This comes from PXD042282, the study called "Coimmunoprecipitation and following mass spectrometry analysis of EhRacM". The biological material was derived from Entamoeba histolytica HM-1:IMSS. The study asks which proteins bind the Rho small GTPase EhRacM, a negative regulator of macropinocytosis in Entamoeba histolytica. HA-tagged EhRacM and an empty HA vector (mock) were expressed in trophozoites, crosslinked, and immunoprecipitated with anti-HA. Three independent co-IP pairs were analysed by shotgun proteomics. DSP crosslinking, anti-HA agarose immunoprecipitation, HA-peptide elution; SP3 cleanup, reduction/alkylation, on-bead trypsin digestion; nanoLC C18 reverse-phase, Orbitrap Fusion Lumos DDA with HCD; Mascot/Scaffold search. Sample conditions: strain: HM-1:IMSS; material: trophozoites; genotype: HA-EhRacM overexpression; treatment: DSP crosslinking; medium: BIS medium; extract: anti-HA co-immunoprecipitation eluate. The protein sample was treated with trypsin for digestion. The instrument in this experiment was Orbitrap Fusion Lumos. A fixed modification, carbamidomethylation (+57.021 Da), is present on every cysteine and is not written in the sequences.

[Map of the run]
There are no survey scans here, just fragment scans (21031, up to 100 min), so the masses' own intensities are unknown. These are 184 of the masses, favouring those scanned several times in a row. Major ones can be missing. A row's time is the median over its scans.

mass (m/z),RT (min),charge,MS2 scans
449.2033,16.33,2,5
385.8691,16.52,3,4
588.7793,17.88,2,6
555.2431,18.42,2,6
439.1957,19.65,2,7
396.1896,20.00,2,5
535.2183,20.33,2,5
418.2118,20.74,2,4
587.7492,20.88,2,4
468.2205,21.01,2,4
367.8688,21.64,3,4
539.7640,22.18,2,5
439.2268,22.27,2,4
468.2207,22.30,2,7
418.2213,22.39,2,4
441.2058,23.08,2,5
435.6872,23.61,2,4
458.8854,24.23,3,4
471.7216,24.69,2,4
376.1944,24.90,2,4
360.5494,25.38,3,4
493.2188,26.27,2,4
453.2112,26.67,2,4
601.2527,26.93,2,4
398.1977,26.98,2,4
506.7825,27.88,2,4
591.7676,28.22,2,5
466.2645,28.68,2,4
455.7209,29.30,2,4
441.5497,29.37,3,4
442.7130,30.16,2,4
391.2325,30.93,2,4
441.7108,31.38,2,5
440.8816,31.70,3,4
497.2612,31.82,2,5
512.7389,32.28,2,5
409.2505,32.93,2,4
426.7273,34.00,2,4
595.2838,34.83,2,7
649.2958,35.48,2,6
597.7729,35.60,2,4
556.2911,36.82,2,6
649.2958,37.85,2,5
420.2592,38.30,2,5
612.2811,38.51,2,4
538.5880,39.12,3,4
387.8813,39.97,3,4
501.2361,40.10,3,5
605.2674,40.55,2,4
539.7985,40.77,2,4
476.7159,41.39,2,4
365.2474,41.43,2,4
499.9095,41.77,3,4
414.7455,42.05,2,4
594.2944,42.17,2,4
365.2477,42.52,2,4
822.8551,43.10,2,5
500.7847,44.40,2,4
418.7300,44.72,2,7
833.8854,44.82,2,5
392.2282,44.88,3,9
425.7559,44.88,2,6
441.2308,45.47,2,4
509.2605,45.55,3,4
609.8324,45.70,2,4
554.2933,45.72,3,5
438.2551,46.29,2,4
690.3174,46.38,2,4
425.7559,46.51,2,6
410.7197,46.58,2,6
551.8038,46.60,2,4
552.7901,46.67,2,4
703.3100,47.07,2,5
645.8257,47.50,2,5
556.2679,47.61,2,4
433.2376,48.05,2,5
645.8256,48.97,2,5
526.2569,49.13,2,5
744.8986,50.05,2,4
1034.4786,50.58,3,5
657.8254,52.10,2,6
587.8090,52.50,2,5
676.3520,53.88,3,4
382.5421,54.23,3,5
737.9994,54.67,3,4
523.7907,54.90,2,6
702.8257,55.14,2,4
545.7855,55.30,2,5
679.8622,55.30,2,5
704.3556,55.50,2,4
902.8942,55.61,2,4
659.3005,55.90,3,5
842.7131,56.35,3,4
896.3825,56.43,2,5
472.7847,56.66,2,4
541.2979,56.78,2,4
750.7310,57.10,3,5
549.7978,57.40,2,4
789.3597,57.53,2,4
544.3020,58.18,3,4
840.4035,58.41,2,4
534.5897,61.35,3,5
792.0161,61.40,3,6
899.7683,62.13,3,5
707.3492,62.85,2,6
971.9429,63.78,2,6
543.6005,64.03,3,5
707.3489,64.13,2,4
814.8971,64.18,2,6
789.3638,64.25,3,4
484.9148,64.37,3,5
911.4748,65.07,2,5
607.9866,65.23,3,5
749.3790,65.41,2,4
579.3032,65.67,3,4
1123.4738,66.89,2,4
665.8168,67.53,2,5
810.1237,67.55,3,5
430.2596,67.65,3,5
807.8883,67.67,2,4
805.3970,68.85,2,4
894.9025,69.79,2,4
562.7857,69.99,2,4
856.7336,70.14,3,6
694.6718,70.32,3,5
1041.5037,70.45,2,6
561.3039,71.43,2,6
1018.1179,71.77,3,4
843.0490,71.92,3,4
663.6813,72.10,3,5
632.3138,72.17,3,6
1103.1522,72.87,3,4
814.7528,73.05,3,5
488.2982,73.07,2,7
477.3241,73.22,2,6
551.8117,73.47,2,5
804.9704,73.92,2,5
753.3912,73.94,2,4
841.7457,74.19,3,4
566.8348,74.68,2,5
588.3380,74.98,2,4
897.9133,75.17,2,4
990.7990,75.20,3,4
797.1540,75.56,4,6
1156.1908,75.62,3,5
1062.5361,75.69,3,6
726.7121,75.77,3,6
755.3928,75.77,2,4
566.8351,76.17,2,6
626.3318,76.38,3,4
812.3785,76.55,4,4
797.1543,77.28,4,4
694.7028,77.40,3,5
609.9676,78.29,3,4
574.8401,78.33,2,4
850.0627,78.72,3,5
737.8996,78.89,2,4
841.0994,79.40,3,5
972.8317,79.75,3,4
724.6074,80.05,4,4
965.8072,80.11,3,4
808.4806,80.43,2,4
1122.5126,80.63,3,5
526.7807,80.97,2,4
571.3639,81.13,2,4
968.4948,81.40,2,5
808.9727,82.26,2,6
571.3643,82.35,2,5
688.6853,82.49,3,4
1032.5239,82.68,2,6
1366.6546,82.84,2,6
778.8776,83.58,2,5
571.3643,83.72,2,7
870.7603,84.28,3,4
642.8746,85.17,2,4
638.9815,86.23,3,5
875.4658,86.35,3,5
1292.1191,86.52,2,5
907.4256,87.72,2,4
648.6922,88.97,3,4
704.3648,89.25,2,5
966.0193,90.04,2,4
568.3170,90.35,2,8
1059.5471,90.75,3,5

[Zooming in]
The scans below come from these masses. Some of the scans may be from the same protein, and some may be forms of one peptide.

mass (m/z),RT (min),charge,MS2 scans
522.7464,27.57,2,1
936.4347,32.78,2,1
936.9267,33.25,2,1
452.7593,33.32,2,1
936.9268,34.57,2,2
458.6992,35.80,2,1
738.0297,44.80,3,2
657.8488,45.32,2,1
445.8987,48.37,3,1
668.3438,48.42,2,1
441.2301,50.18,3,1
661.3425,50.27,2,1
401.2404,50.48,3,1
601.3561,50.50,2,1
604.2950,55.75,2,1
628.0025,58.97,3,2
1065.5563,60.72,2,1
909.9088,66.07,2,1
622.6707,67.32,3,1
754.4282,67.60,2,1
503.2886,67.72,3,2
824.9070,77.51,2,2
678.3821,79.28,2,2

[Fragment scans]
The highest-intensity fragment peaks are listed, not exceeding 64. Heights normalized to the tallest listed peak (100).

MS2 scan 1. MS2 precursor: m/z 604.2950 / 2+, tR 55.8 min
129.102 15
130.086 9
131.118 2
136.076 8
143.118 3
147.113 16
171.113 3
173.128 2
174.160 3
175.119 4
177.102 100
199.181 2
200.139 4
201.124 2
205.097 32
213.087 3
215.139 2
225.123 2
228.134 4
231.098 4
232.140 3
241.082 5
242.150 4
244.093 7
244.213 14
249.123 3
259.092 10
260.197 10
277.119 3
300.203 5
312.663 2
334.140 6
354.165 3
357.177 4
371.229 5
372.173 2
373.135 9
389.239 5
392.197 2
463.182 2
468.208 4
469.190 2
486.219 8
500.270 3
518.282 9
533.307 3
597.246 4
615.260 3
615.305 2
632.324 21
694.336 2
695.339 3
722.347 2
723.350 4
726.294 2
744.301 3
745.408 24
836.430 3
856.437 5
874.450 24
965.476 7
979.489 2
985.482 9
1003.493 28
What each peak is:
147.113	y1 +K
260.197	y2 +I
389.239	y3 +E
518.282	y4 +E
632.324	y5 +N
745.408	y6 +L
874.450	y7 +E
1003.493	y8 +E
205.097	b2 +GF
334.140	b3 +E
463.182	b4 +E
129.102	y1-H2O
130.086	y1-NH3
371.229	y3-H2O
500.270	y4-H2O
856.437	y7-H2O
985.482	y8-H2O
177.102	a2
200.139	LN-CO internal
228.134	LN internal
231.098	EE-CO internal
241.082	EE-H2O internal
244.093	NE internal
249.123	FE-CO internal
259.092	EE internal
277.119	FE internal
354.165	EEL-H2O internal
357.177	ELN internal
372.173	EEL internal
373.135	NEE internal
486.219	EELN internal
Interpretation: GFEELNEEIK
Posterior probability: 99%

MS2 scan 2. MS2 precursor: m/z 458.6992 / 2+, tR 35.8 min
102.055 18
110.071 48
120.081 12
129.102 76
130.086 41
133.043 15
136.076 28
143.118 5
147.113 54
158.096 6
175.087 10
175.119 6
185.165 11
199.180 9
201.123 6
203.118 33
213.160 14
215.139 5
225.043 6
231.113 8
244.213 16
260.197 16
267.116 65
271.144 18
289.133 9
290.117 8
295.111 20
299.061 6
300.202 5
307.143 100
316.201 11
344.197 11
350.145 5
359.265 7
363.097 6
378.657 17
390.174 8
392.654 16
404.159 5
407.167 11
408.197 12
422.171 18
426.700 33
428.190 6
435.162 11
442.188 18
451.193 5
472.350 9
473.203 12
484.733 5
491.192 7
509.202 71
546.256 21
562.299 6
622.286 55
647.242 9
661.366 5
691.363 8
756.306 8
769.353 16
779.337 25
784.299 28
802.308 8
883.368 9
What each peak is:
147.113	y1 +K
307.143	y2 +C
422.171	y3 +D
509.202	y4 +S
622.286	y5 +L
769.353	y6 +F
295.111	b2 +M[+15.9949]F
408.197	b3 +L
129.102	y1-H2O
130.086	y1-NH3
289.133	y2-H2O
290.117	y2-NH3
404.159	y3-H2O
491.192	y4-H2O
231.113	b2-CH4SO
344.197	b3-CH4SO
546.256	b5-CH4SO
267.116	a2
426.700	precursor-CH4SO^2+
201.123	LS internal
363.097	SDC internal
120.081	imm F
133.043	imm C(cam)
Interpretation: M[+15.9949]FLSDCK
Posterior probability: 99%

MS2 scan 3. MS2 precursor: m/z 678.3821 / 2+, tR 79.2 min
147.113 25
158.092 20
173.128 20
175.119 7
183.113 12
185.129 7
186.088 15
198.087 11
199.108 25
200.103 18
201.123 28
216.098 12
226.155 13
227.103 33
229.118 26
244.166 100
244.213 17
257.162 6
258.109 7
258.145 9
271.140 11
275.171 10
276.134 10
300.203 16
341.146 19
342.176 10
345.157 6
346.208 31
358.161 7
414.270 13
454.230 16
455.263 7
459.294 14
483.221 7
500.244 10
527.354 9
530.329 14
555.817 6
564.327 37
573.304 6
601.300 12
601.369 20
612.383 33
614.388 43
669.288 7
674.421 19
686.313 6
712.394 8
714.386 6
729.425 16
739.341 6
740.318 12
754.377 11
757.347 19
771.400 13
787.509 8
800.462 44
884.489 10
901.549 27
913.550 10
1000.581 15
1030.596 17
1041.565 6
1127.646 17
What each peak is:
147.113	y1 +K
244.166	y2 +P
414.270	y4 +GI
527.354	y5 +I
674.421	y6 +F
787.509	y7 +L
901.549	y8 +N
1030.596	y9 +E
1127.646	y10 +P
564.327	y10^2+
229.118	b2 +ID
226.155	y2-H2O
555.817	y10-NH3^2+
201.123	a2
341.146	PEN internal
454.230	PENL internal
601.300	PENLF internal
714.386	PENLFI internal
Interpretation: IDPENLFIGIPK
Posterior probability: 99%
Likely interfering peptide: NATNVDAAFQSIAQAAIAQK (3+), giving b2 186.088, y2 275.171, y3 346.208, y4 459.294, b5 500.244, y5 530.329, y6 601.369, b7 686.313, y7 729.425, b8 757.347, y8 800.462, y9 913.550, y10 1000.581

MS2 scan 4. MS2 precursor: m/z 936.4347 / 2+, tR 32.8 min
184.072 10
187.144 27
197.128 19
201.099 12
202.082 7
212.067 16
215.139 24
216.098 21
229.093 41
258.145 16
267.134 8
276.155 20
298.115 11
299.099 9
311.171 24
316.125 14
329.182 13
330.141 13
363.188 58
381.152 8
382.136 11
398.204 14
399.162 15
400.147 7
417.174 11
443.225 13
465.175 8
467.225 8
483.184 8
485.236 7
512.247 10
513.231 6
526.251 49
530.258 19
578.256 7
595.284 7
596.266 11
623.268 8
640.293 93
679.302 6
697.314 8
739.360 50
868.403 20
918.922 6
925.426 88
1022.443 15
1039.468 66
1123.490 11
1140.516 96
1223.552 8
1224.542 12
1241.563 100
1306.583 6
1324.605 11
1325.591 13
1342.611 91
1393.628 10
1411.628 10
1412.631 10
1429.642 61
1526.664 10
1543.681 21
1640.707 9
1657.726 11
What each peak is:
276.155	y2 +EK
363.188	y3 +S
526.251	y4 +Y
640.293	y5 +N
739.360	y6 +V
868.403	y7 +E
925.426	y8 +G
1039.468	y9 +N
1140.516	y10 +T
1241.563	y11 +T
1342.611	y12 +T
1429.642	y13 +S
1543.681	y14 +N
1657.726	y15 +N
215.139	b2 +LT
329.182	b3 +N
443.225	b4 +N
530.258	b5 +S
258.145	y2-H2O
623.268	y5-NH3
1022.443	y9-NH3
1123.490	y10-NH3
1223.552	y11-H2O
1224.542	y11-NH3
1324.605	y12-H2O
1325.591	y12-NH3
1411.628	y13-H2O
1526.664	y14-NH3
1640.707	y15-NH3
197.128	b2-H2O
311.171	b3-H2O
512.247	b5-H2O
513.231	b5-NH3
187.144	a2
184.072	NS-H2O internal
201.099	NN-CO internal
202.082	NS internal
216.098	TN internal
229.093	NN internal
298.115	NNS-H2O internal
316.125	NNS internal
330.141	TNN internal
417.174	TNNS internal
1412.631	y13-H2O isotope
Interpretation: LTNNSTTTNGEVNYSEK
Posterior probability: 99%

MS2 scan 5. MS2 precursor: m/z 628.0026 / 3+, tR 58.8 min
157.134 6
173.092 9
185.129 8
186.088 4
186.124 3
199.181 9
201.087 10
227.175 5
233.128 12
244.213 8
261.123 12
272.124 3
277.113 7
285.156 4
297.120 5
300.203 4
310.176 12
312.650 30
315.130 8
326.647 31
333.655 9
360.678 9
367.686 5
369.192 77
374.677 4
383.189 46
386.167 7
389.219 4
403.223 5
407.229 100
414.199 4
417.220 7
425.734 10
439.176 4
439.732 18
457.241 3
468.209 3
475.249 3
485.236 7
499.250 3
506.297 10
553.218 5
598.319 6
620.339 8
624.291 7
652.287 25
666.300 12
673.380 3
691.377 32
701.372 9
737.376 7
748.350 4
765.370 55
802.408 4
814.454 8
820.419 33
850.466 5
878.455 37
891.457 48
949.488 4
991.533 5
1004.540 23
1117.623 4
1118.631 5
What each peak is:
310.176	y2 +YK
407.229	y3 +P
506.297	y4 +V
620.339	y5 +N
691.377	y6 +A
820.419	y7 +E
891.457	y8 +A
1004.540	y9 +L
1117.623	y10 +L
666.300	b6
333.655	b6^2+
765.370	b7 +V
383.189	b7^2+
878.455	b8 +L
439.732	b8^2+
991.533	b9 +L
389.219	y3-H2O
802.408	y7-H2O
701.372	b7-CH4SO
748.350	b7-NH3
374.677	b7-NH3^2+
814.454	b8-CH4SO
737.376	a7
157.134	LA-CO internal
173.092	AE-CO internal
185.129	LA internal
186.088	AN internal
199.181	LL-CO internal
201.087	AE internal
227.175	LL internal
233.128	PY-CO internal
261.123	PY internal
272.124	AEA internal
285.156	ANV internal
297.120	EAN-H2O internal
315.130	EAN internal
386.167	AEAN internal
414.199	EANV internal
439.176	PGHM[+15.9949] internal
553.218	PGHM[+15.9949]N internal
652.287	PGHM[+15.9949]NV internal
1118.631	y10 isotope
Interpretation: LPGHM[+15.9949]NVLLAEANVPYK
Posterior probability: 99%

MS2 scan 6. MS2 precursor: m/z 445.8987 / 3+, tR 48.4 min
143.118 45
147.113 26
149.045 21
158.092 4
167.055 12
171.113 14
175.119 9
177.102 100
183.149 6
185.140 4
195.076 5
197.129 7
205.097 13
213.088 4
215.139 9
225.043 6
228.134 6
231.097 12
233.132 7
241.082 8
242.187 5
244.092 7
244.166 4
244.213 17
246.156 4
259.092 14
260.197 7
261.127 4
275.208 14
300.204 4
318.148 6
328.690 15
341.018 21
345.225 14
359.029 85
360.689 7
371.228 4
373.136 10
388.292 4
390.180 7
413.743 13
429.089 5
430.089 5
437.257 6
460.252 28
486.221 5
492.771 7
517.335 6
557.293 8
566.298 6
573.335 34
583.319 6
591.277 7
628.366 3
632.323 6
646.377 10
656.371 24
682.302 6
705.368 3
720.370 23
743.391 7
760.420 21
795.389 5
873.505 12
Against scan 1, this peptide measures about 128.10 Da heavier. Shared peaks include scan 1's b2 and y1. Shifted by that mass: scan 1's y2 to 388.292 (y3 here), y3 to 517.335 (y4 here), y4 to 646.377 (y5 here), y5 to 760.420 (y6 here), y6 to 873.505 (y7 here).
What each peak is:
147.113	y1 +K
275.208	y2 +K
388.292	y3 +I
517.335	y4 +E
646.377	y5 +E
760.420	y6 +N
873.505	y7 +L
437.257	y7^2+
566.298	y9^2+ +EE
205.097	b2 +GF
628.366	y5-H2O
743.391	y6-NH3
492.771	y8-H2O^2+
557.293	y9-H2O^2+
177.102	a2
371.228	EIK internal
373.136	NEE internal
486.221	EELN internal
Interpretation: GFEELNEEIKK
Posterior probability: 99%
Likely interfering peptide: GLM[+15.9949]IDVAR (2+), giving b2 171.113, y1 175.119, y2 246.156, b3 318.148, y3 345.225, y4 460.252, y5 573.335, y6 720.370

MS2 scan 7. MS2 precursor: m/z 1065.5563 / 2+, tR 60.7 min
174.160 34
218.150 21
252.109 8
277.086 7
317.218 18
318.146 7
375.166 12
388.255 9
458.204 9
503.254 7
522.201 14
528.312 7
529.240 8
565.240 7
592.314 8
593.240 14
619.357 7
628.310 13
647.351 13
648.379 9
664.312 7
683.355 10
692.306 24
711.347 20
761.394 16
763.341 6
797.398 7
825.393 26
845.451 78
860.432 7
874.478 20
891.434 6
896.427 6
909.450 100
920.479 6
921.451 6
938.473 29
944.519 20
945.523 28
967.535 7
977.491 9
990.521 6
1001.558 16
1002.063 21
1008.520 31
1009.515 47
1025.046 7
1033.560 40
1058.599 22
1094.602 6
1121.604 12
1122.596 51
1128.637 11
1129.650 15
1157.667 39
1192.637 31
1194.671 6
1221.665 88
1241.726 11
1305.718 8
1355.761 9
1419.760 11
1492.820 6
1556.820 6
What each peak is:
218.150	y2 +AK
317.218	y3 +V
388.255	y4 +A
592.314	y6 +GM[+15.9949]
909.450	y9 +PGY
1008.520	y10 +V
1121.604	y11 +I
1192.637	y12 +A
1305.718	y13 +I
1419.760	y14 +N
1556.820	y15 +H
503.254	b4
711.347	b6 +AH
825.393	b7 +N
938.473	b8 +I
1009.515	b9 +A
1122.596	b10 +I
1221.665	b11 +V
528.312	y6-CH4SO
845.451	y9-CH4SO
944.519	y10-CH4SO
1128.637	y12-CH4SO
1241.726	y13-CH4SO
1355.761	y14-CH4SO
1492.820	y15-CH4SO
647.351	b6-CH4SO
874.478	b8-CH4SO
921.451	b8-NH3
1058.599	b10-CH4SO
1157.667	b11-CH4SO
761.394	b14-NH3^2+
683.355	a6
797.398	a7
1094.602	a10
1033.560	precursor-CH4SO^2+
252.109	HN internal
277.086	M[+15.9949]E internal
318.146	PGY internal
375.166	PGYG internal
522.201	PGYGM[+15.9949] internal
593.240	PGYGM[+15.9949]A internal
1129.650	y12-CH4SO isotope
Interpretation: LLM[+15.9949]EAHNIAIVPGYGM[+15.9949]AVAK
Posterior probability: 99%

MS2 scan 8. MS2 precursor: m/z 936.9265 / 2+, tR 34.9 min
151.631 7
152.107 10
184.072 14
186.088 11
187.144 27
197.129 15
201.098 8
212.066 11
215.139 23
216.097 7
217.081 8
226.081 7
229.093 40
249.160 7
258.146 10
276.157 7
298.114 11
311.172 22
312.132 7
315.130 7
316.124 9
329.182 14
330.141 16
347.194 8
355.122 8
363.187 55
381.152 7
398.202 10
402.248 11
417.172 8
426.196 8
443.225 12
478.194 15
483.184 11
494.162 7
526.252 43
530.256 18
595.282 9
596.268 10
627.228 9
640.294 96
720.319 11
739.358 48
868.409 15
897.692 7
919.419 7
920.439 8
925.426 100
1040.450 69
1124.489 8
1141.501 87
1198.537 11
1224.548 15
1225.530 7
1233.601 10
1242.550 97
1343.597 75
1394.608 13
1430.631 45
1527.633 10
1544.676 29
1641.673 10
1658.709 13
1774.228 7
Against scan 4, the neutral mass is about 0.98 Da heavier. Shared peaks include scan 4's b5, y2, y3, y4, y5, y6, y7 and y8. Shifted by that mass: that scan's y9 to 1040.450, y10 to 1141.501, y11 to 1242.550, y12 to 1343.597, y13 to 1430.631.
What each peak is:
276.157	y2 +EK
363.187	y3 +S
526.252	y4 +Y
640.294	y5 +N
739.358	y6 +V
868.409	y7 +E
925.426	y8 +G
1040.450	y9 +N[+0.9840]
1141.501	y10 +T
1242.550	y11 +T
1343.597	y12 +T
1430.631	y13 +S
1544.676	y14 +N
1658.709	y15 +N
215.139	b2 +LT
329.182	b3 +N
443.225	b4 +N
530.256	b5 +S
258.146	y2-H2O
1224.548	y11-H2O
1225.530	y11-NH3
1527.633	y14-NH3
197.129	b2-H2O
311.172	b3-H2O
426.196	b4-NH3
187.144	a2
201.098	NN-CO internal
216.097	TN internal
217.081	TN[+0.9840] internal
229.093	NN internal
298.114	NNS-H2O internal
312.132	TNN-H2O internal
316.124	NNS internal
330.141	TNN internal
417.172	TNNS internal
Interpretation: LTNNSTTTN[+0.9840]GEVNYSEK
Posterior probability: 99%

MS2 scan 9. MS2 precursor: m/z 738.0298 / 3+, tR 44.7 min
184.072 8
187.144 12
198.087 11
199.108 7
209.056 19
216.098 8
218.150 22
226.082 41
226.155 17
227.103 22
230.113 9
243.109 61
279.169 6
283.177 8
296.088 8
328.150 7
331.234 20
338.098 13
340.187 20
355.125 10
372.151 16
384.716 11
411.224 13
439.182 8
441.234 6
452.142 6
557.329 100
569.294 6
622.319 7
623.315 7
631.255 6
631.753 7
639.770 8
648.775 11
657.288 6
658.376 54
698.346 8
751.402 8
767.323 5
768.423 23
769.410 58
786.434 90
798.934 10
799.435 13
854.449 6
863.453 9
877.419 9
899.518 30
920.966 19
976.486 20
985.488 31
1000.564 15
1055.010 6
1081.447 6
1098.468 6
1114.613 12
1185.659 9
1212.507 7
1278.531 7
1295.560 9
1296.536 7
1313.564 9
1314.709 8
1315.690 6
What each peak is:
218.150	y2 +AK
331.234	y3 +L
557.329	y5 +PE
279.169	y5^2+
658.376	y6 +T
786.434	y7 +Q
899.518	y8 +I
1000.564	y9 +T
1114.613	y10 +N
1185.659	y11 +A
798.934	y15^2+
863.453	y16^2+ +E
920.966	y17^2+ +D
985.488	y18^2+ +E
243.109	b2 +NQ
372.151	b3 +E
1098.468	b10
1212.507	b11 +N
1313.564	b12 +T
657.288	b12^2+
768.423	y7-H2O
769.410	y7-NH3
384.716	y7-H2O^2+
854.449	y16-H2O^2+
976.486	y18-H2O^2+
226.082	b2-NH3
355.125	b3-NH3
1081.447	b10-NH3
1295.560	b12-H2O
1296.536	b12-NH3
648.775	b12-NH3^2+
198.087	NT-H2O internal
199.108	TP internal
216.098	NT internal
226.155	PK internal
227.103	PE internal
230.113	QT internal
283.177	GPK internal
328.150	TPE internal
340.187	PEL internal
411.224	PELA internal
441.234	TPEL internal
799.435	y15^2+ isotope
Interpretation: NQEDEGPKEANTIQTPELAK
Posterior probability: 99%

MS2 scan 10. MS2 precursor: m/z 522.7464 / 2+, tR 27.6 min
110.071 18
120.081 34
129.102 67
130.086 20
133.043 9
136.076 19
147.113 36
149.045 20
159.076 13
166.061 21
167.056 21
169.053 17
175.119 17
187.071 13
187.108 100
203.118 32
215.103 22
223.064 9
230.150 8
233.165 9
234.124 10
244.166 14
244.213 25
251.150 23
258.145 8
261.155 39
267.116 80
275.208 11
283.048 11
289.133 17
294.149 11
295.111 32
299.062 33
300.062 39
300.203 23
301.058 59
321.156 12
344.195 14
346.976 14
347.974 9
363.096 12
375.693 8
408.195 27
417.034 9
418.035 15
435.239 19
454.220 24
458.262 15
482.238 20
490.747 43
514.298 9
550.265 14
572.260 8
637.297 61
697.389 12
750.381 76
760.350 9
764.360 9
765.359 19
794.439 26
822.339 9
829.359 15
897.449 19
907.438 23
Relative to scan 2, the neutral mass is about 128.09 Da heavier. Shared peaks include scan 2's b2, b3 and y1. Moved by the same mass: that scan's y2 to 435.239 (y3 here), y3 to 550.265 (y4 here), y4 to 637.297 (y5 here), y5 to 750.381 (y6 here), y6 to 897.449 (y7 here).
What each peak is:
147.113	y1 +K
275.208	y2 +K
435.239	y3 +C
550.265	y4 +D
637.297	y5 +S
750.381	y6 +L
375.693	y6^2+
897.449	y7 +F
295.111	b2 +M[+15.9949]F
408.195	b3 +L
129.102	y1-H2O
130.086	y1-NH3
344.195	b3-CH4SO
267.116	a2
490.747	precursor-CH4SO^2+
363.096	SDC internal
120.081	imm F
133.043	imm C(cam)
Interpretation: M[+15.9949]FLSDCKK
Posterior probability: 99%

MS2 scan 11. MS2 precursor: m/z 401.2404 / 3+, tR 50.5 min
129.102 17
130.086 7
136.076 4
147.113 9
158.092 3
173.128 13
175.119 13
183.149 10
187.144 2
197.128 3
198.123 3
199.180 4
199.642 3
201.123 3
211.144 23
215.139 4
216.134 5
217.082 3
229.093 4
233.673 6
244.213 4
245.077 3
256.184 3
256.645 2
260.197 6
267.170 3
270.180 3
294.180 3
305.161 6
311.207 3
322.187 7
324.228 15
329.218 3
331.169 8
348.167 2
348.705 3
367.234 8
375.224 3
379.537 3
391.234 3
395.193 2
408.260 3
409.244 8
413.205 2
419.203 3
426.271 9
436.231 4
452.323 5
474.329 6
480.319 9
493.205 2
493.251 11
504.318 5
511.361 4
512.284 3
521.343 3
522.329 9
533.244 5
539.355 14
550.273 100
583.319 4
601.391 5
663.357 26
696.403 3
What each peak is:
175.119	y1 +R
322.187	y2 +F
436.231	y3 +N
493.251	y4 +G
550.273	y5 +G
663.357	y6 +I
216.134	b2 +SK
426.271	b4 +PL
539.355	b5 +I
270.180	b5^2+
158.092	y1-NH3
305.161	y2-NH3
419.203	y3-NH3
533.244	y5-NH3
198.123	b2-H2O
408.260	b4-H2O
409.244	b4-NH3
521.343	b5-H2O
522.329	b5-NH3
511.361	a5
183.149	PL-CO internal
211.144	PL internal
229.093	GGN internal
324.228	PLI internal
452.323	KPLI internal
Interpretation: SKPLIIGGNFR
Posterior probability: 98%

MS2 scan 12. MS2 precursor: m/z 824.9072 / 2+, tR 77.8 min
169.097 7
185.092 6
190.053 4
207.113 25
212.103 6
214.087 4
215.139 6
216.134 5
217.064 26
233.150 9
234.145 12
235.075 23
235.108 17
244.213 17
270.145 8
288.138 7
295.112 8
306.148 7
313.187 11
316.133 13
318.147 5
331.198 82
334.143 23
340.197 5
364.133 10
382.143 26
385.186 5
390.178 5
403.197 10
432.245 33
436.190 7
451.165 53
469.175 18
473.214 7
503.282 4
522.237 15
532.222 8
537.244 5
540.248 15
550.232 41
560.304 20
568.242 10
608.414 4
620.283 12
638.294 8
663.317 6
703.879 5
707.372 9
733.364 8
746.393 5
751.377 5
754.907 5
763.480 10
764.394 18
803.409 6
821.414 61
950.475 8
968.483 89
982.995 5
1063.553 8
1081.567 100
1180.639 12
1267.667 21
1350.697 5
What each peak is:
234.145	y2 +SK
331.198	y3 +P
432.245	y4 +T
503.282	y5 +A
560.304	y6 +G
707.372	y7 +F
764.394	y8 +G
821.414	y9 +G
968.483	y10 +F
1081.567	y11 +I
1180.639	y12 +V
1267.667	y13 +S
235.108	b2 +SF
382.143	b3 +M[+15.9949]
469.175	b4 +S
568.242	b5 +V
216.134	y2-H2O
313.187	y3-H2O
803.409	y9-H2O
950.475	y10-H2O
1063.553	y11-H2O
1350.697	y14-CH4SO
318.147	b3-CH4SO
364.133	b3-H2O
451.165	b4-H2O
550.232	b5-H2O
663.317	b6-H2O
207.113	a2
540.248	a5
185.092	PS internal
217.064	M[+15.9949]S-H2O internal
235.075	M[+15.9949]S internal
270.145	ATP internal
295.112	FM[+15.9949] internal
316.133	M[+15.9949]SV-H2O internal
334.143	M[+15.9949]SV internal
Interpretation: SFM[+15.9949]SVIFGGFGATPSK
Posterior probability: 99%

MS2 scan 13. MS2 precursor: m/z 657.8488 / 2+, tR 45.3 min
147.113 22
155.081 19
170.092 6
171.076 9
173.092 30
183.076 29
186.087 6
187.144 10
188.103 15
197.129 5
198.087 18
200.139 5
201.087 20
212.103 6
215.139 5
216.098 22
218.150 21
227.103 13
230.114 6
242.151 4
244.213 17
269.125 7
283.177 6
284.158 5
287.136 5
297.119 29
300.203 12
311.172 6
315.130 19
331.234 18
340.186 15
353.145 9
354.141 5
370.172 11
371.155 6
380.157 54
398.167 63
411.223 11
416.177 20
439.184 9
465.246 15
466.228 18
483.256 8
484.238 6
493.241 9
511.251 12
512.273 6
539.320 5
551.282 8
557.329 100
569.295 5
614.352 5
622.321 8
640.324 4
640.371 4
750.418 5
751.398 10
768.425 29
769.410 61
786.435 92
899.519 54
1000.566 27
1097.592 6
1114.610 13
Relative to scan 9, this peptide measures about 897.38 Da lighter. The peaks in common include scan 9's y2, y3, y5, y7, y8, y9 and y10. Shifted by that mass: scan 9's b10 to 201.087 (b2 here), b11 to 315.130 (b3 here), b12 to 416.177 (b4 here).
What each peak is:
147.113	y1 +K
218.150	y2 +A
331.234	y3 +L
557.329	y5 +PE
786.435	y7 +QT
899.519	y8 +I
1000.566	y9 +T
1114.610	y10 +N
201.087	b2 +EA
315.130	b3 +N
416.177	b4 +T
200.139	y2-H2O
539.320	y5-H2O
640.371	y6-H2O
768.425	y7-H2O
769.410	y7-NH3
1097.592	y10-NH3
183.076	b2-H2O
297.119	b3-H2O
398.167	b4-H2O
511.251	b5-H2O
173.092	a2
287.136	a3
186.087	AN internal
187.144	TI-CO internal
188.103	NT-CO internal
197.129	TI-H2O internal
198.087	NT-H2O internal
212.103	QT-H2O internal
215.139	TI internal
216.098	NT internal
227.103	PE internal
230.114	QT internal
242.151	IQ internal
340.186	PEL internal
411.223	PELA internal
Interpretation: EANTIQTPELAK
Posterior probability: 99%

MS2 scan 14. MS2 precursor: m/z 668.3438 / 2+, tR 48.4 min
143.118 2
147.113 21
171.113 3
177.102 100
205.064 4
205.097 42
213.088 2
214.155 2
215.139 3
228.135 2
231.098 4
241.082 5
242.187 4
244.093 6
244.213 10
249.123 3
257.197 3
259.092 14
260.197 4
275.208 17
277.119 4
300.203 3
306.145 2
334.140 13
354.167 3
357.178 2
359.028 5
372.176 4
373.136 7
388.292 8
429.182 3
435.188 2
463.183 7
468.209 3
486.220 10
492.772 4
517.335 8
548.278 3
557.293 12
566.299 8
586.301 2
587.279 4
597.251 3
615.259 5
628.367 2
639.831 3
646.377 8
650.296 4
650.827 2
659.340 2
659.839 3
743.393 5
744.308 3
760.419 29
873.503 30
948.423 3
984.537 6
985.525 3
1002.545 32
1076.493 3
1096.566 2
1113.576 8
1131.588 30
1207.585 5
Same neutral mass as scan 6, in a different charge state and at about the same time. The peaks in common include that scan's y1, y2, y3, y4, y5, y6, y7 and y9^2+.
What each peak is:
147.113	y1 +K
275.208	y2 +K
388.292	y3 +I
517.335	y4 +E
646.377	y5 +E
760.419	y6 +N
873.503	y7 +L
1002.545	y8 +E
1131.588	y9 +E
566.299	y9^2+
639.831	y10^2+ +F
205.097	b2 +GF
334.140	b3 +E
463.183	b4 +E
257.197	y2-H2O
628.367	y5-H2O
743.393	y6-NH3
984.537	y8-H2O
985.525	y8-NH3
492.772	y8-H2O^2+
1113.576	y9-H2O
557.293	y9-H2O^2+
177.102	a2
306.145	a3
435.188	a4
659.340	precursor-H2O^2+
228.135	LN internal
231.098	EE-CO internal
241.082	EE-H2O internal
242.187	IK internal
244.093	NE internal
249.123	FE-CO internal
259.092	EE internal
277.119	FE internal
354.167	EEL-H2O internal
357.178	ELN internal
372.176	EEL internal
373.136	NEE internal
486.220	EELN internal
659.839	precursor-H2O^2+ isotope
Interpretation: GFEELNEEIKK
Posterior probability: 99%

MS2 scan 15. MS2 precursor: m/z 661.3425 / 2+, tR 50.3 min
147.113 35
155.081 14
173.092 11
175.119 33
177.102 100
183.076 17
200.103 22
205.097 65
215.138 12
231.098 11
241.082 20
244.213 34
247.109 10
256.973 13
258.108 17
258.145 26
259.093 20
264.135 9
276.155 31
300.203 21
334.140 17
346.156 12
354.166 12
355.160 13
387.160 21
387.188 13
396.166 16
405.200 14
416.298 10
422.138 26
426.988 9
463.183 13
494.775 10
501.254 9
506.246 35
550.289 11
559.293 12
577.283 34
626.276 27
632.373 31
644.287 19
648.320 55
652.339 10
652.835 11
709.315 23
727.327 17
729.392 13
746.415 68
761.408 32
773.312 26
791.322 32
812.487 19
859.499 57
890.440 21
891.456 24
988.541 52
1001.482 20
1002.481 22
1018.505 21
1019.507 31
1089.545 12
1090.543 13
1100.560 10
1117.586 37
What each peak is:
175.119	y1 +R
416.298	y3 +LK
632.373	y5 +SE
746.415	y6 +N
859.499	y7 +L
988.541	y8 +E
494.775	y8^2+
1117.586	y9 +E
559.293	y9^2+
205.097	b2 +GF
334.140	b3 +E
463.183	b4 +E
729.392	y6-NH3
1100.560	y9-NH3
550.289	y9-H2O^2+
177.102	a2
652.339	precursor-H2O^2+
652.835	precursor-H2O^2+ isotope
Interpretation: GFEELNSELKR
Posterior probability: 99%
Likely interfering peptide: EAKEDAM[+15.9949]VAQELAATEEK (3+), giving y1 147.113, y2 276.155, y3 405.200, y4 506.246, y5 577.283, b6 644.287, y6 648.320, y7 761.408, b7 791.322, y9 1018.505, y10 1089.545

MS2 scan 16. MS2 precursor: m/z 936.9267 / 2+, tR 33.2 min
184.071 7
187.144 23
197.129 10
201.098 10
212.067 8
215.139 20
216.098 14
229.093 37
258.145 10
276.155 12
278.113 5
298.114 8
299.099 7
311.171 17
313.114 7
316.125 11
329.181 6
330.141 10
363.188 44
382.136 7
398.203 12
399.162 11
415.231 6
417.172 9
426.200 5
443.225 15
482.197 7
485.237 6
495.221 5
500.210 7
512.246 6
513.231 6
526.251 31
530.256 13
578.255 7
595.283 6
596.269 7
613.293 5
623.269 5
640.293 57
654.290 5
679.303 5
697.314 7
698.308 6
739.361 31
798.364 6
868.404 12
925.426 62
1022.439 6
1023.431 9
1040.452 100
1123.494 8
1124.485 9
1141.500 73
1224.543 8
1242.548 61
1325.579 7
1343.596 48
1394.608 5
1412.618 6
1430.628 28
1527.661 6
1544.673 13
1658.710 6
Same precursor as scan 8, but 2 min earlier. Shared peaks include that scan's y8, y9, y10, y11, y12, y13, y14 and y15.
What each peak is:
276.155	y2 +EK
363.188	y3 +S
526.251	y4 +Y
640.293	y5 +N
739.361	y6 +V
868.404	y7 +E
925.426	y8 +G
1040.452	y9 +N[+0.9840]
1141.500	y10 +T
1242.548	y11 +T
1343.596	y12 +T
1430.628	y13 +S
1544.673	y14 +N
1658.710	y15 +N
215.139	b2 +LT
329.181	b3 +N
443.225	b4 +N
530.256	b5 +S
258.145	y2-H2O
623.269	y5-NH3
1022.439	y9-H2O
1023.431	y9-NH3
1123.494	y10-H2O
1224.543	y11-H2O
1325.579	y12-H2O
1412.618	y13-H2O
197.129	b2-H2O
311.171	b3-H2O
426.200	b4-NH3
512.246	b5-H2O
513.231	b5-NH3
613.293	b6-H2O
187.144	a2
415.231	a4
201.098	NN-CO internal
216.098	TN internal
229.093	NN internal
278.113	NY internal
298.114	NNS-H2O internal
316.125	NNS internal
330.141	TNN internal
417.172	TNNS internal
Interpretation: LTNNSTTTN[+0.9840]GEVNYSEK
Posterior probability: 99%

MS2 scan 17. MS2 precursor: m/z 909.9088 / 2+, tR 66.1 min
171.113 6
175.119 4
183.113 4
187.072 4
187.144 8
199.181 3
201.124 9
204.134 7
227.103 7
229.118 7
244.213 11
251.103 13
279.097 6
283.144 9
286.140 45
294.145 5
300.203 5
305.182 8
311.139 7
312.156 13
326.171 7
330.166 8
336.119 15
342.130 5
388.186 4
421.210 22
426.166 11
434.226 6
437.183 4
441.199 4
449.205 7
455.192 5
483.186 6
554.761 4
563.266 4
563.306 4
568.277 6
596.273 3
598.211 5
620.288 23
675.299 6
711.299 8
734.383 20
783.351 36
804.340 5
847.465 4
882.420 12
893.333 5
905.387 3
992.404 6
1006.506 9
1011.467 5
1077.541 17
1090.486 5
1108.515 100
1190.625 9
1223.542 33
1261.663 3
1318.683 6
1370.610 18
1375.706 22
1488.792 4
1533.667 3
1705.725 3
What each peak is:
204.134	y2 +GK
305.182	y3 +T
434.226	y4 +E
563.266	y5 +E
620.288	y6 +G
783.351	y7 +Y
882.420	y8 +V
1011.467	y9 +E
1108.515	y10 +P
554.761	y10^2+
1223.542	y11 +D
1370.610	y12 +F
1533.667	y13 +Y
1705.725	y15 +GD
171.113	b2 +IG
286.140	b3 +D
449.205	b4 +Y
596.273	b5 +F
711.299	b6 +D
421.210	a4
568.277	a5
187.072	GE internal
201.124	EV-CO internal
227.103	PE internal
229.118	EV internal
251.103	DY-CO internal
279.097	DY internal
283.144	YF-CO internal
311.139	YF internal
326.171	PEV internal
336.119	GDY internal
342.130	DPE internal
426.166	DYF internal
441.199	DPEV internal
483.186	GDYF internal
675.299	PEVYGE internal
Interpretation: IGDYFDPEVYGEETGK
Posterior probability: 99%

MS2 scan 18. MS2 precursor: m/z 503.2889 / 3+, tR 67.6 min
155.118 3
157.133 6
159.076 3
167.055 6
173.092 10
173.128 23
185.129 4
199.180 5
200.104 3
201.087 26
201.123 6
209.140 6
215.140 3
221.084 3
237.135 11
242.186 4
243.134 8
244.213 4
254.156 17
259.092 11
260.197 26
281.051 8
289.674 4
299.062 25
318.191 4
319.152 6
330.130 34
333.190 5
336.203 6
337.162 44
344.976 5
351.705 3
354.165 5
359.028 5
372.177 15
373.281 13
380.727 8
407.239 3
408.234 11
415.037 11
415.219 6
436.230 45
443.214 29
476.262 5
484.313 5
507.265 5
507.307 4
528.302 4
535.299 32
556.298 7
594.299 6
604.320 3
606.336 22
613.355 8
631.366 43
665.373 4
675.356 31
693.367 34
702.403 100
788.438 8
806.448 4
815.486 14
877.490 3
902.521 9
What each peak is:
260.197	y2 +IK
373.281	y3 +L
631.366	y5 +EE
702.403	y6 +A
351.705	y6^2+
815.486	y7 +L
902.521	y8 +S
200.104	b2 +AQ
337.162	b3 +H
436.230	b4 +V
535.299	b5 +V
606.336	b6 +A
693.367	b7 +S
806.448	b8 +L
877.490	b9 +A
242.186	y2-H2O
484.313	y4-H2O
613.355	y5-H2O
528.302	y10-NH3^2+
319.152	b3-H2O
675.356	b7-H2O
788.438	b8-H2O
408.234	a4
507.307	a5
665.373	a7
157.133	LA-CO internal
159.076	AS internal
173.092	AE-CO internal
173.128	SL-CO internal
185.129	LA internal
201.087	AE internal
201.123	SL internal
209.140	HV-CO internal
215.140	EL-CO internal
237.135	HV internal
243.134	EL internal
259.092	EE internal
330.130	AEE internal
336.203	HVV internal
354.165	EEL-H2O internal
372.177	EEL internal
407.239	HVVA internal
443.214	LAEE internal
Interpretation: AQHVVASLAEELIK
Posterior probability: 99%

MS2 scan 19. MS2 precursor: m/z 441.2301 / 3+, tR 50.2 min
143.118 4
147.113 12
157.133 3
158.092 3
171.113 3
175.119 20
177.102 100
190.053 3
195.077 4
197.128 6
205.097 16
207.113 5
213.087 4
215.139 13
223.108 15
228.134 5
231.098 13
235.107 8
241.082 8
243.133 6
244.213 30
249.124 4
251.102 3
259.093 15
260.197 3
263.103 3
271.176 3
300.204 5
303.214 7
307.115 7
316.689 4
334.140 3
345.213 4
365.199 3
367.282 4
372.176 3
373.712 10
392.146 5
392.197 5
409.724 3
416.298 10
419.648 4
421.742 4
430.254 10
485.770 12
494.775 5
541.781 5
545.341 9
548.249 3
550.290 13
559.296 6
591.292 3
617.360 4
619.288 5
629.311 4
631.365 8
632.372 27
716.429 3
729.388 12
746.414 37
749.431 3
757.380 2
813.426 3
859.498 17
Same neutral mass as scan 15, in a different charge state and at about the same time. Shared peaks include scan 15's b3, y1, y3, y5, y6, y7, y8^2+ and y9^2+.
What each peak is:
175.119	y1 +R
303.214	y2 +K
416.298	y3 +L
545.341	y4 +E
632.372	y5 +S
316.689	y5^2+
746.414	y6 +N
373.712	y6^2+
859.498	y7 +L
430.254	y7^2+
494.775	y8^2+ +E
559.296	y9^2+ +E
205.097	b2 +GF
334.140	b3 +E
158.092	y1-NH3
729.388	y6-NH3
365.199	y6-NH3^2+
421.742	y7-NH3^2+
485.770	y8-H2O^2+
550.290	y9-H2O^2+
177.102	a2
215.139	EL-CO internal
228.134	LN internal
231.098	EE-CO internal
241.082	EE-H2O internal
243.133	EL internal
259.093	EE internal
372.176	EEL internal
Interpretation: GFEELNSELKR
Posterior probability: 99%

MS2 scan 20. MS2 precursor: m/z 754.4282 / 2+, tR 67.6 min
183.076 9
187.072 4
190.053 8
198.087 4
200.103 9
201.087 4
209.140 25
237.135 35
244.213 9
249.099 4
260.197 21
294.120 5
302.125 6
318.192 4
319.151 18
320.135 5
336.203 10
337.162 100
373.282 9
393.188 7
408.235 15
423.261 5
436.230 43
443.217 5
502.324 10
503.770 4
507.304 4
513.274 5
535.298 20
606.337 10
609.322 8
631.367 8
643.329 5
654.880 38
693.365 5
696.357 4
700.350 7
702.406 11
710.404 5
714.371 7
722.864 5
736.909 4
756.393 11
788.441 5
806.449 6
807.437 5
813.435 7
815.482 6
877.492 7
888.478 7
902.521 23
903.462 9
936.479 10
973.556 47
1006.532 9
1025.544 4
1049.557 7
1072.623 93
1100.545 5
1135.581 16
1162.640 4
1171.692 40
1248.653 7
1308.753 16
Same neutral mass as scan 18, in a different charge state and at about the same time. Shared peaks include scan 18's b8, b9, y2, y3, y5, y6, y7 and y8.
What each peak is:
260.197	y2 +IK
373.282	y3 +L
502.324	y4 +E
631.367	y5 +E
702.406	y6 +A
815.482	y7 +L
902.521	y8 +S
973.556	y9 +A
1072.623	y10 +V
1171.692	y11 +V
1308.753	y12 +H
654.880	y12^2+
200.103	b2 +AQ
337.162	b3 +H
436.230	b4 +V
535.298	b5 +V
606.337	b6 +A
693.365	b7 +S
806.449	b8 +L
877.492	b9 +A
1006.532	b10 +E
503.770	b10^2+
1135.581	b11 +E
1248.653	b12 +L
183.076	b2-NH3
319.151	b3-H2O
320.135	b3-NH3
788.441	b8-H2O
408.235	a4
507.304	a5
201.087	AE internal
209.140	HV-CO internal
237.135	HV internal
336.203	HVV internal
443.217	LAEE internal
Interpretation: AQHVVASLAEELIK
Posterior probability: 99%

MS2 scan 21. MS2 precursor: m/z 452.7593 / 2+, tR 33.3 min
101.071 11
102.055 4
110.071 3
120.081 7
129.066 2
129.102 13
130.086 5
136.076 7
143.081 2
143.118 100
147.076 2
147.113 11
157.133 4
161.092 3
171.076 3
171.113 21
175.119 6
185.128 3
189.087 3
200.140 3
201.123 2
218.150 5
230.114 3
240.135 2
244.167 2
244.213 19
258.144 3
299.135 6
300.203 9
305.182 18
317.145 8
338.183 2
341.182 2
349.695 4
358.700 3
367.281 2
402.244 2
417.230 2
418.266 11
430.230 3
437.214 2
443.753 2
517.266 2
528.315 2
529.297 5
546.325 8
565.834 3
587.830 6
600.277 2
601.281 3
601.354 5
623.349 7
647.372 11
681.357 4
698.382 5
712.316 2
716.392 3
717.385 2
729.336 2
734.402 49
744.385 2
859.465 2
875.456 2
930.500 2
What each peak is:
147.113	y1 +K
218.150	y2 +A
305.182	y3 +S
418.266	y4 +I
546.325	y5 +Q
647.372	y6 +T
734.402	y7 +S
171.113	b2 +GL
258.144	b3 +S
129.102	y1-H2O
130.086	y1-NH3
200.140	y2-H2O
201.123	y2-NH3
528.315	y5-H2O
529.297	y5-NH3
716.392	y7-H2O
358.700	y7-H2O^2+
240.135	b3-H2O
341.182	b4-H2O
143.118	a2
443.753	precursor-H2O^2+
161.092	ST-CO internal
171.076	ST-H2O internal
189.087	ST internal
230.114	TQ internal
299.135	STQ-H2O internal
317.145	STQ internal
430.230	LSTQ internal
101.071	imm Q
Interpretation: GLSTQISAK
Posterior probability: 99%

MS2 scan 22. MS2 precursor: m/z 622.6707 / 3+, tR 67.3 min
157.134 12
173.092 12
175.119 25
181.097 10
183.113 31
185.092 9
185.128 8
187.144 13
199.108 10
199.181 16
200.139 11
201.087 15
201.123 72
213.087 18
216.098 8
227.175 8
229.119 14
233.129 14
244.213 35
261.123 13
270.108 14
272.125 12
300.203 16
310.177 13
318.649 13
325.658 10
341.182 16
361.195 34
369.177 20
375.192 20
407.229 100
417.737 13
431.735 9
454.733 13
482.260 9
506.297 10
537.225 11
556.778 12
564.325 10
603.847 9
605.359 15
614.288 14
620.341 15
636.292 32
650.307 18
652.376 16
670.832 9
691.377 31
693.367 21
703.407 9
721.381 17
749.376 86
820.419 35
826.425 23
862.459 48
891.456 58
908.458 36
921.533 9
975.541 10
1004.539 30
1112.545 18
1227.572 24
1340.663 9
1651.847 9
Relative to scan 5, the neutral mass is about 16.00 Da lighter. Recurring here: scan 5's y2, y3, y4, y5, y6, y7, y8 and y9. Moved by the same mass, divided by the ion's charge: scan 5's b6 to 650.307, b6^2+ to 325.658, b7 to 749.376, b7^2+ to 375.192, b8 to 862.459.
What each peak is:
310.177	y2 +YK
407.229	y3 +P
506.297	y4 +V
620.341	y5 +N
691.377	y6 +A
820.419	y7 +E
891.456	y8 +A
1004.539	y9 +L
650.307	b6
325.658	b6^2+
749.376	b7 +V
375.192	b7^2+
862.459	b8 +L
431.735	b8^2+
975.541	b9 +L
721.381	b14-H2O^2+
272.125	AEA internal
537.225	PGHMN internal
636.292	PGHMNV internal
Interpretation: LPGHMNVLLAEANVPYK
Posterior probability: 99%
Likely interfering peptide: EVPDGVIKPTIIDGFSQENFKR (4+), giving y1 175.119, b2 229.119, y4 564.325, y5 693.367, y7 908.458, y9 1112.545, y10 1227.572, y11 1340.663, y14 1651.847

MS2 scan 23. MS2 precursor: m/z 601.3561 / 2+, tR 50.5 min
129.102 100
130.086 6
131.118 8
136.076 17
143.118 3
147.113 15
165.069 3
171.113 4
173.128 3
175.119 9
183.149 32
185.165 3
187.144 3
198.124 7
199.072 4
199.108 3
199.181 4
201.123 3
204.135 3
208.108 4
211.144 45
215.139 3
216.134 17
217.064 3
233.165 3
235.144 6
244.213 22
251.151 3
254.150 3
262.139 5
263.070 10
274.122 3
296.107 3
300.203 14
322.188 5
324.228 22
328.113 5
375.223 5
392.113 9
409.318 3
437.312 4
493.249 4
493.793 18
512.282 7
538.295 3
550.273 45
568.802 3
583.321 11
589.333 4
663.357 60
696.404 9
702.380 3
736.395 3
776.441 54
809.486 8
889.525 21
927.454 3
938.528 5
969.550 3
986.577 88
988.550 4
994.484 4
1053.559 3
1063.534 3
The same neutral mass as scan 11, in a different charge state and at about the same time. The peaks in common include scan 11's b2, y1, y2, y4, y5 and y6.
What each peak is:
175.119	y1 +R
322.188	y2 +F
493.249	y4 +GN
550.273	y5 +G
663.357	y6 +I
776.441	y7 +I
889.525	y8 +L
986.577	y9 +P
493.793	y9^2+
216.134	b2 +SK
969.550	y9-NH3
198.124	b2-H2O
199.108	b2-NH3
143.118	IG-CO internal
171.113	IG internal
183.149	PL-CO internal
211.144	PL internal
324.228	PLI internal
437.312	PLII internal
Interpretation: SKPLIIGGNFR
Posterior probability: 99%
Likely interfering peptide: M[+15.9949]DELLAHLDK (2+), giving y1 147.113, y2 262.139, b2 263.070, y3 375.223, b3 392.113, y4 512.282, y5 583.321, y6 696.404, y7 809.486, y8 938.528, y9 1053.559

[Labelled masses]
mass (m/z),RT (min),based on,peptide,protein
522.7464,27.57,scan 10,M[+15.9949]FLSDCKK,proton-translocating NAD(P)(+) transhydrogenase (A0A8U0WPM4)
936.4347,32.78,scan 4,LTNNSTTTNGEVNYSEK,proton-translocating NAD(P)(+) transhydrogenase (A0A8U0WPM4)
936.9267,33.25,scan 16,LTNNSTTTN[+0.9840]GEVNYSEK,proton-translocating NAD(P)(+) transhydrogenase (A0A8U0WPM4)
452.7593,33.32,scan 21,GLSTQISAK,proton-translocating NAD(P)(+) transhydrogenase (A0A8U0WPM4)
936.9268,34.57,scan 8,LTNNSTTTN[+0.9840]GEVNYSEK,proton-translocating NAD(P)(+) transhydrogenase (A0A8U0WPM4)
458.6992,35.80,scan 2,M[+15.9949]FLSDCK,proton-translocating NAD(P)(+) transhydrogenase (A0A8U0WPM4)
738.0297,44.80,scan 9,NQEDEGPKEANTIQTPELAK,proton-translocating NAD(P)(+) transhydrogenase (A0A8U0WPM4)
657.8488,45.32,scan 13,EANTIQTPELAK,proton-translocating NAD(P)(+) transhydrogenase (A0A8U0WPM4)
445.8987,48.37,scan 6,GFEELNEEIKK,proton-translocating NAD(P)(+) transhydrogenase (A0A8U0WPM4)
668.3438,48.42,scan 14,GFEELNEEIKK,proton-translocating NAD(P)(+) transhydrogenase (A0A8U0WPM4)
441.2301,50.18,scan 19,GFEELNSELKR,a variant or close relative of proton-translocating NAD(P)(+) transhydrogenase (A0A8U0WPM4)
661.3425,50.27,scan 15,GFEELNSELKR,a variant or close relative of proton-translocating NAD(P)(+) transhydrogenase (A0A8U0WPM4)
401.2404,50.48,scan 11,SKPLIIGGNFR,proton-translocating NAD(P)(+) transhydrogenase (A0A8U0WPM4)
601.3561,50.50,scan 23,SKPLIIGGNFR,proton-translocating NAD(P)(+) transhydrogenase (A0A8U0WPM4)
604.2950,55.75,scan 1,GFEELNEEIK,proton-translocating NAD(P)(+) transhydrogenase (A0A8U0WPM4)
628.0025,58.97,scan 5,LPGHM[+15.9949]NVLLAEANVPYK,proton-translocating NAD(P)(+) transhydrogenase (A0A8U0WPM4)
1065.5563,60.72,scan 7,LLM[+15.9949]EAHNIAIVPGYGM[+15.9949]AVAK,proton-translocating NAD(P)(+) transhydrogenase (A0A8U0WPM4)
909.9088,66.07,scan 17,IGDYFDPEVYGEETGK,proton-translocating NAD(P)(+) transhydrogenase (A0A8U0WPM4)
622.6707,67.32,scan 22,LPGHMNVLLAEANVPYK,proton-translocating NAD(P)(+) transhydrogenase (A0A8U0WPM4)
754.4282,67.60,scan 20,AQHVVASLAEELIK,proton-translocating NAD(P)(+) transhydrogenase (A0A8U0WPM4)
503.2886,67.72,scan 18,AQHVVASLAEELIK,proton-translocating NAD(P)(+) transhydrogenase (A0A8U0WPM4)
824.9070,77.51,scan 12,SFM[+15.9949]SVIFGGFGATPSK,proton-translocating NAD(P)(+) transhydrogenase (A0A8U0WPM4)
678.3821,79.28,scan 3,IDPENLFIGIPK,a variant or close relative of proton-translocating NAD(P)(+) transhydrogenase (A0A8U0WPM4)

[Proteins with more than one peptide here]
- Scans 1, 2, 3, 4, 5, 6, 7, 8, 9, 10, 11, 12, 13, 14, 15, 16, 17, 18, 19, 20, 21, 22 and 23: 16 peptides of proton-translocating NAD(P)(+) transhydrogenase (EHI_014030, A0A8U0WPM4) or of its close relatives.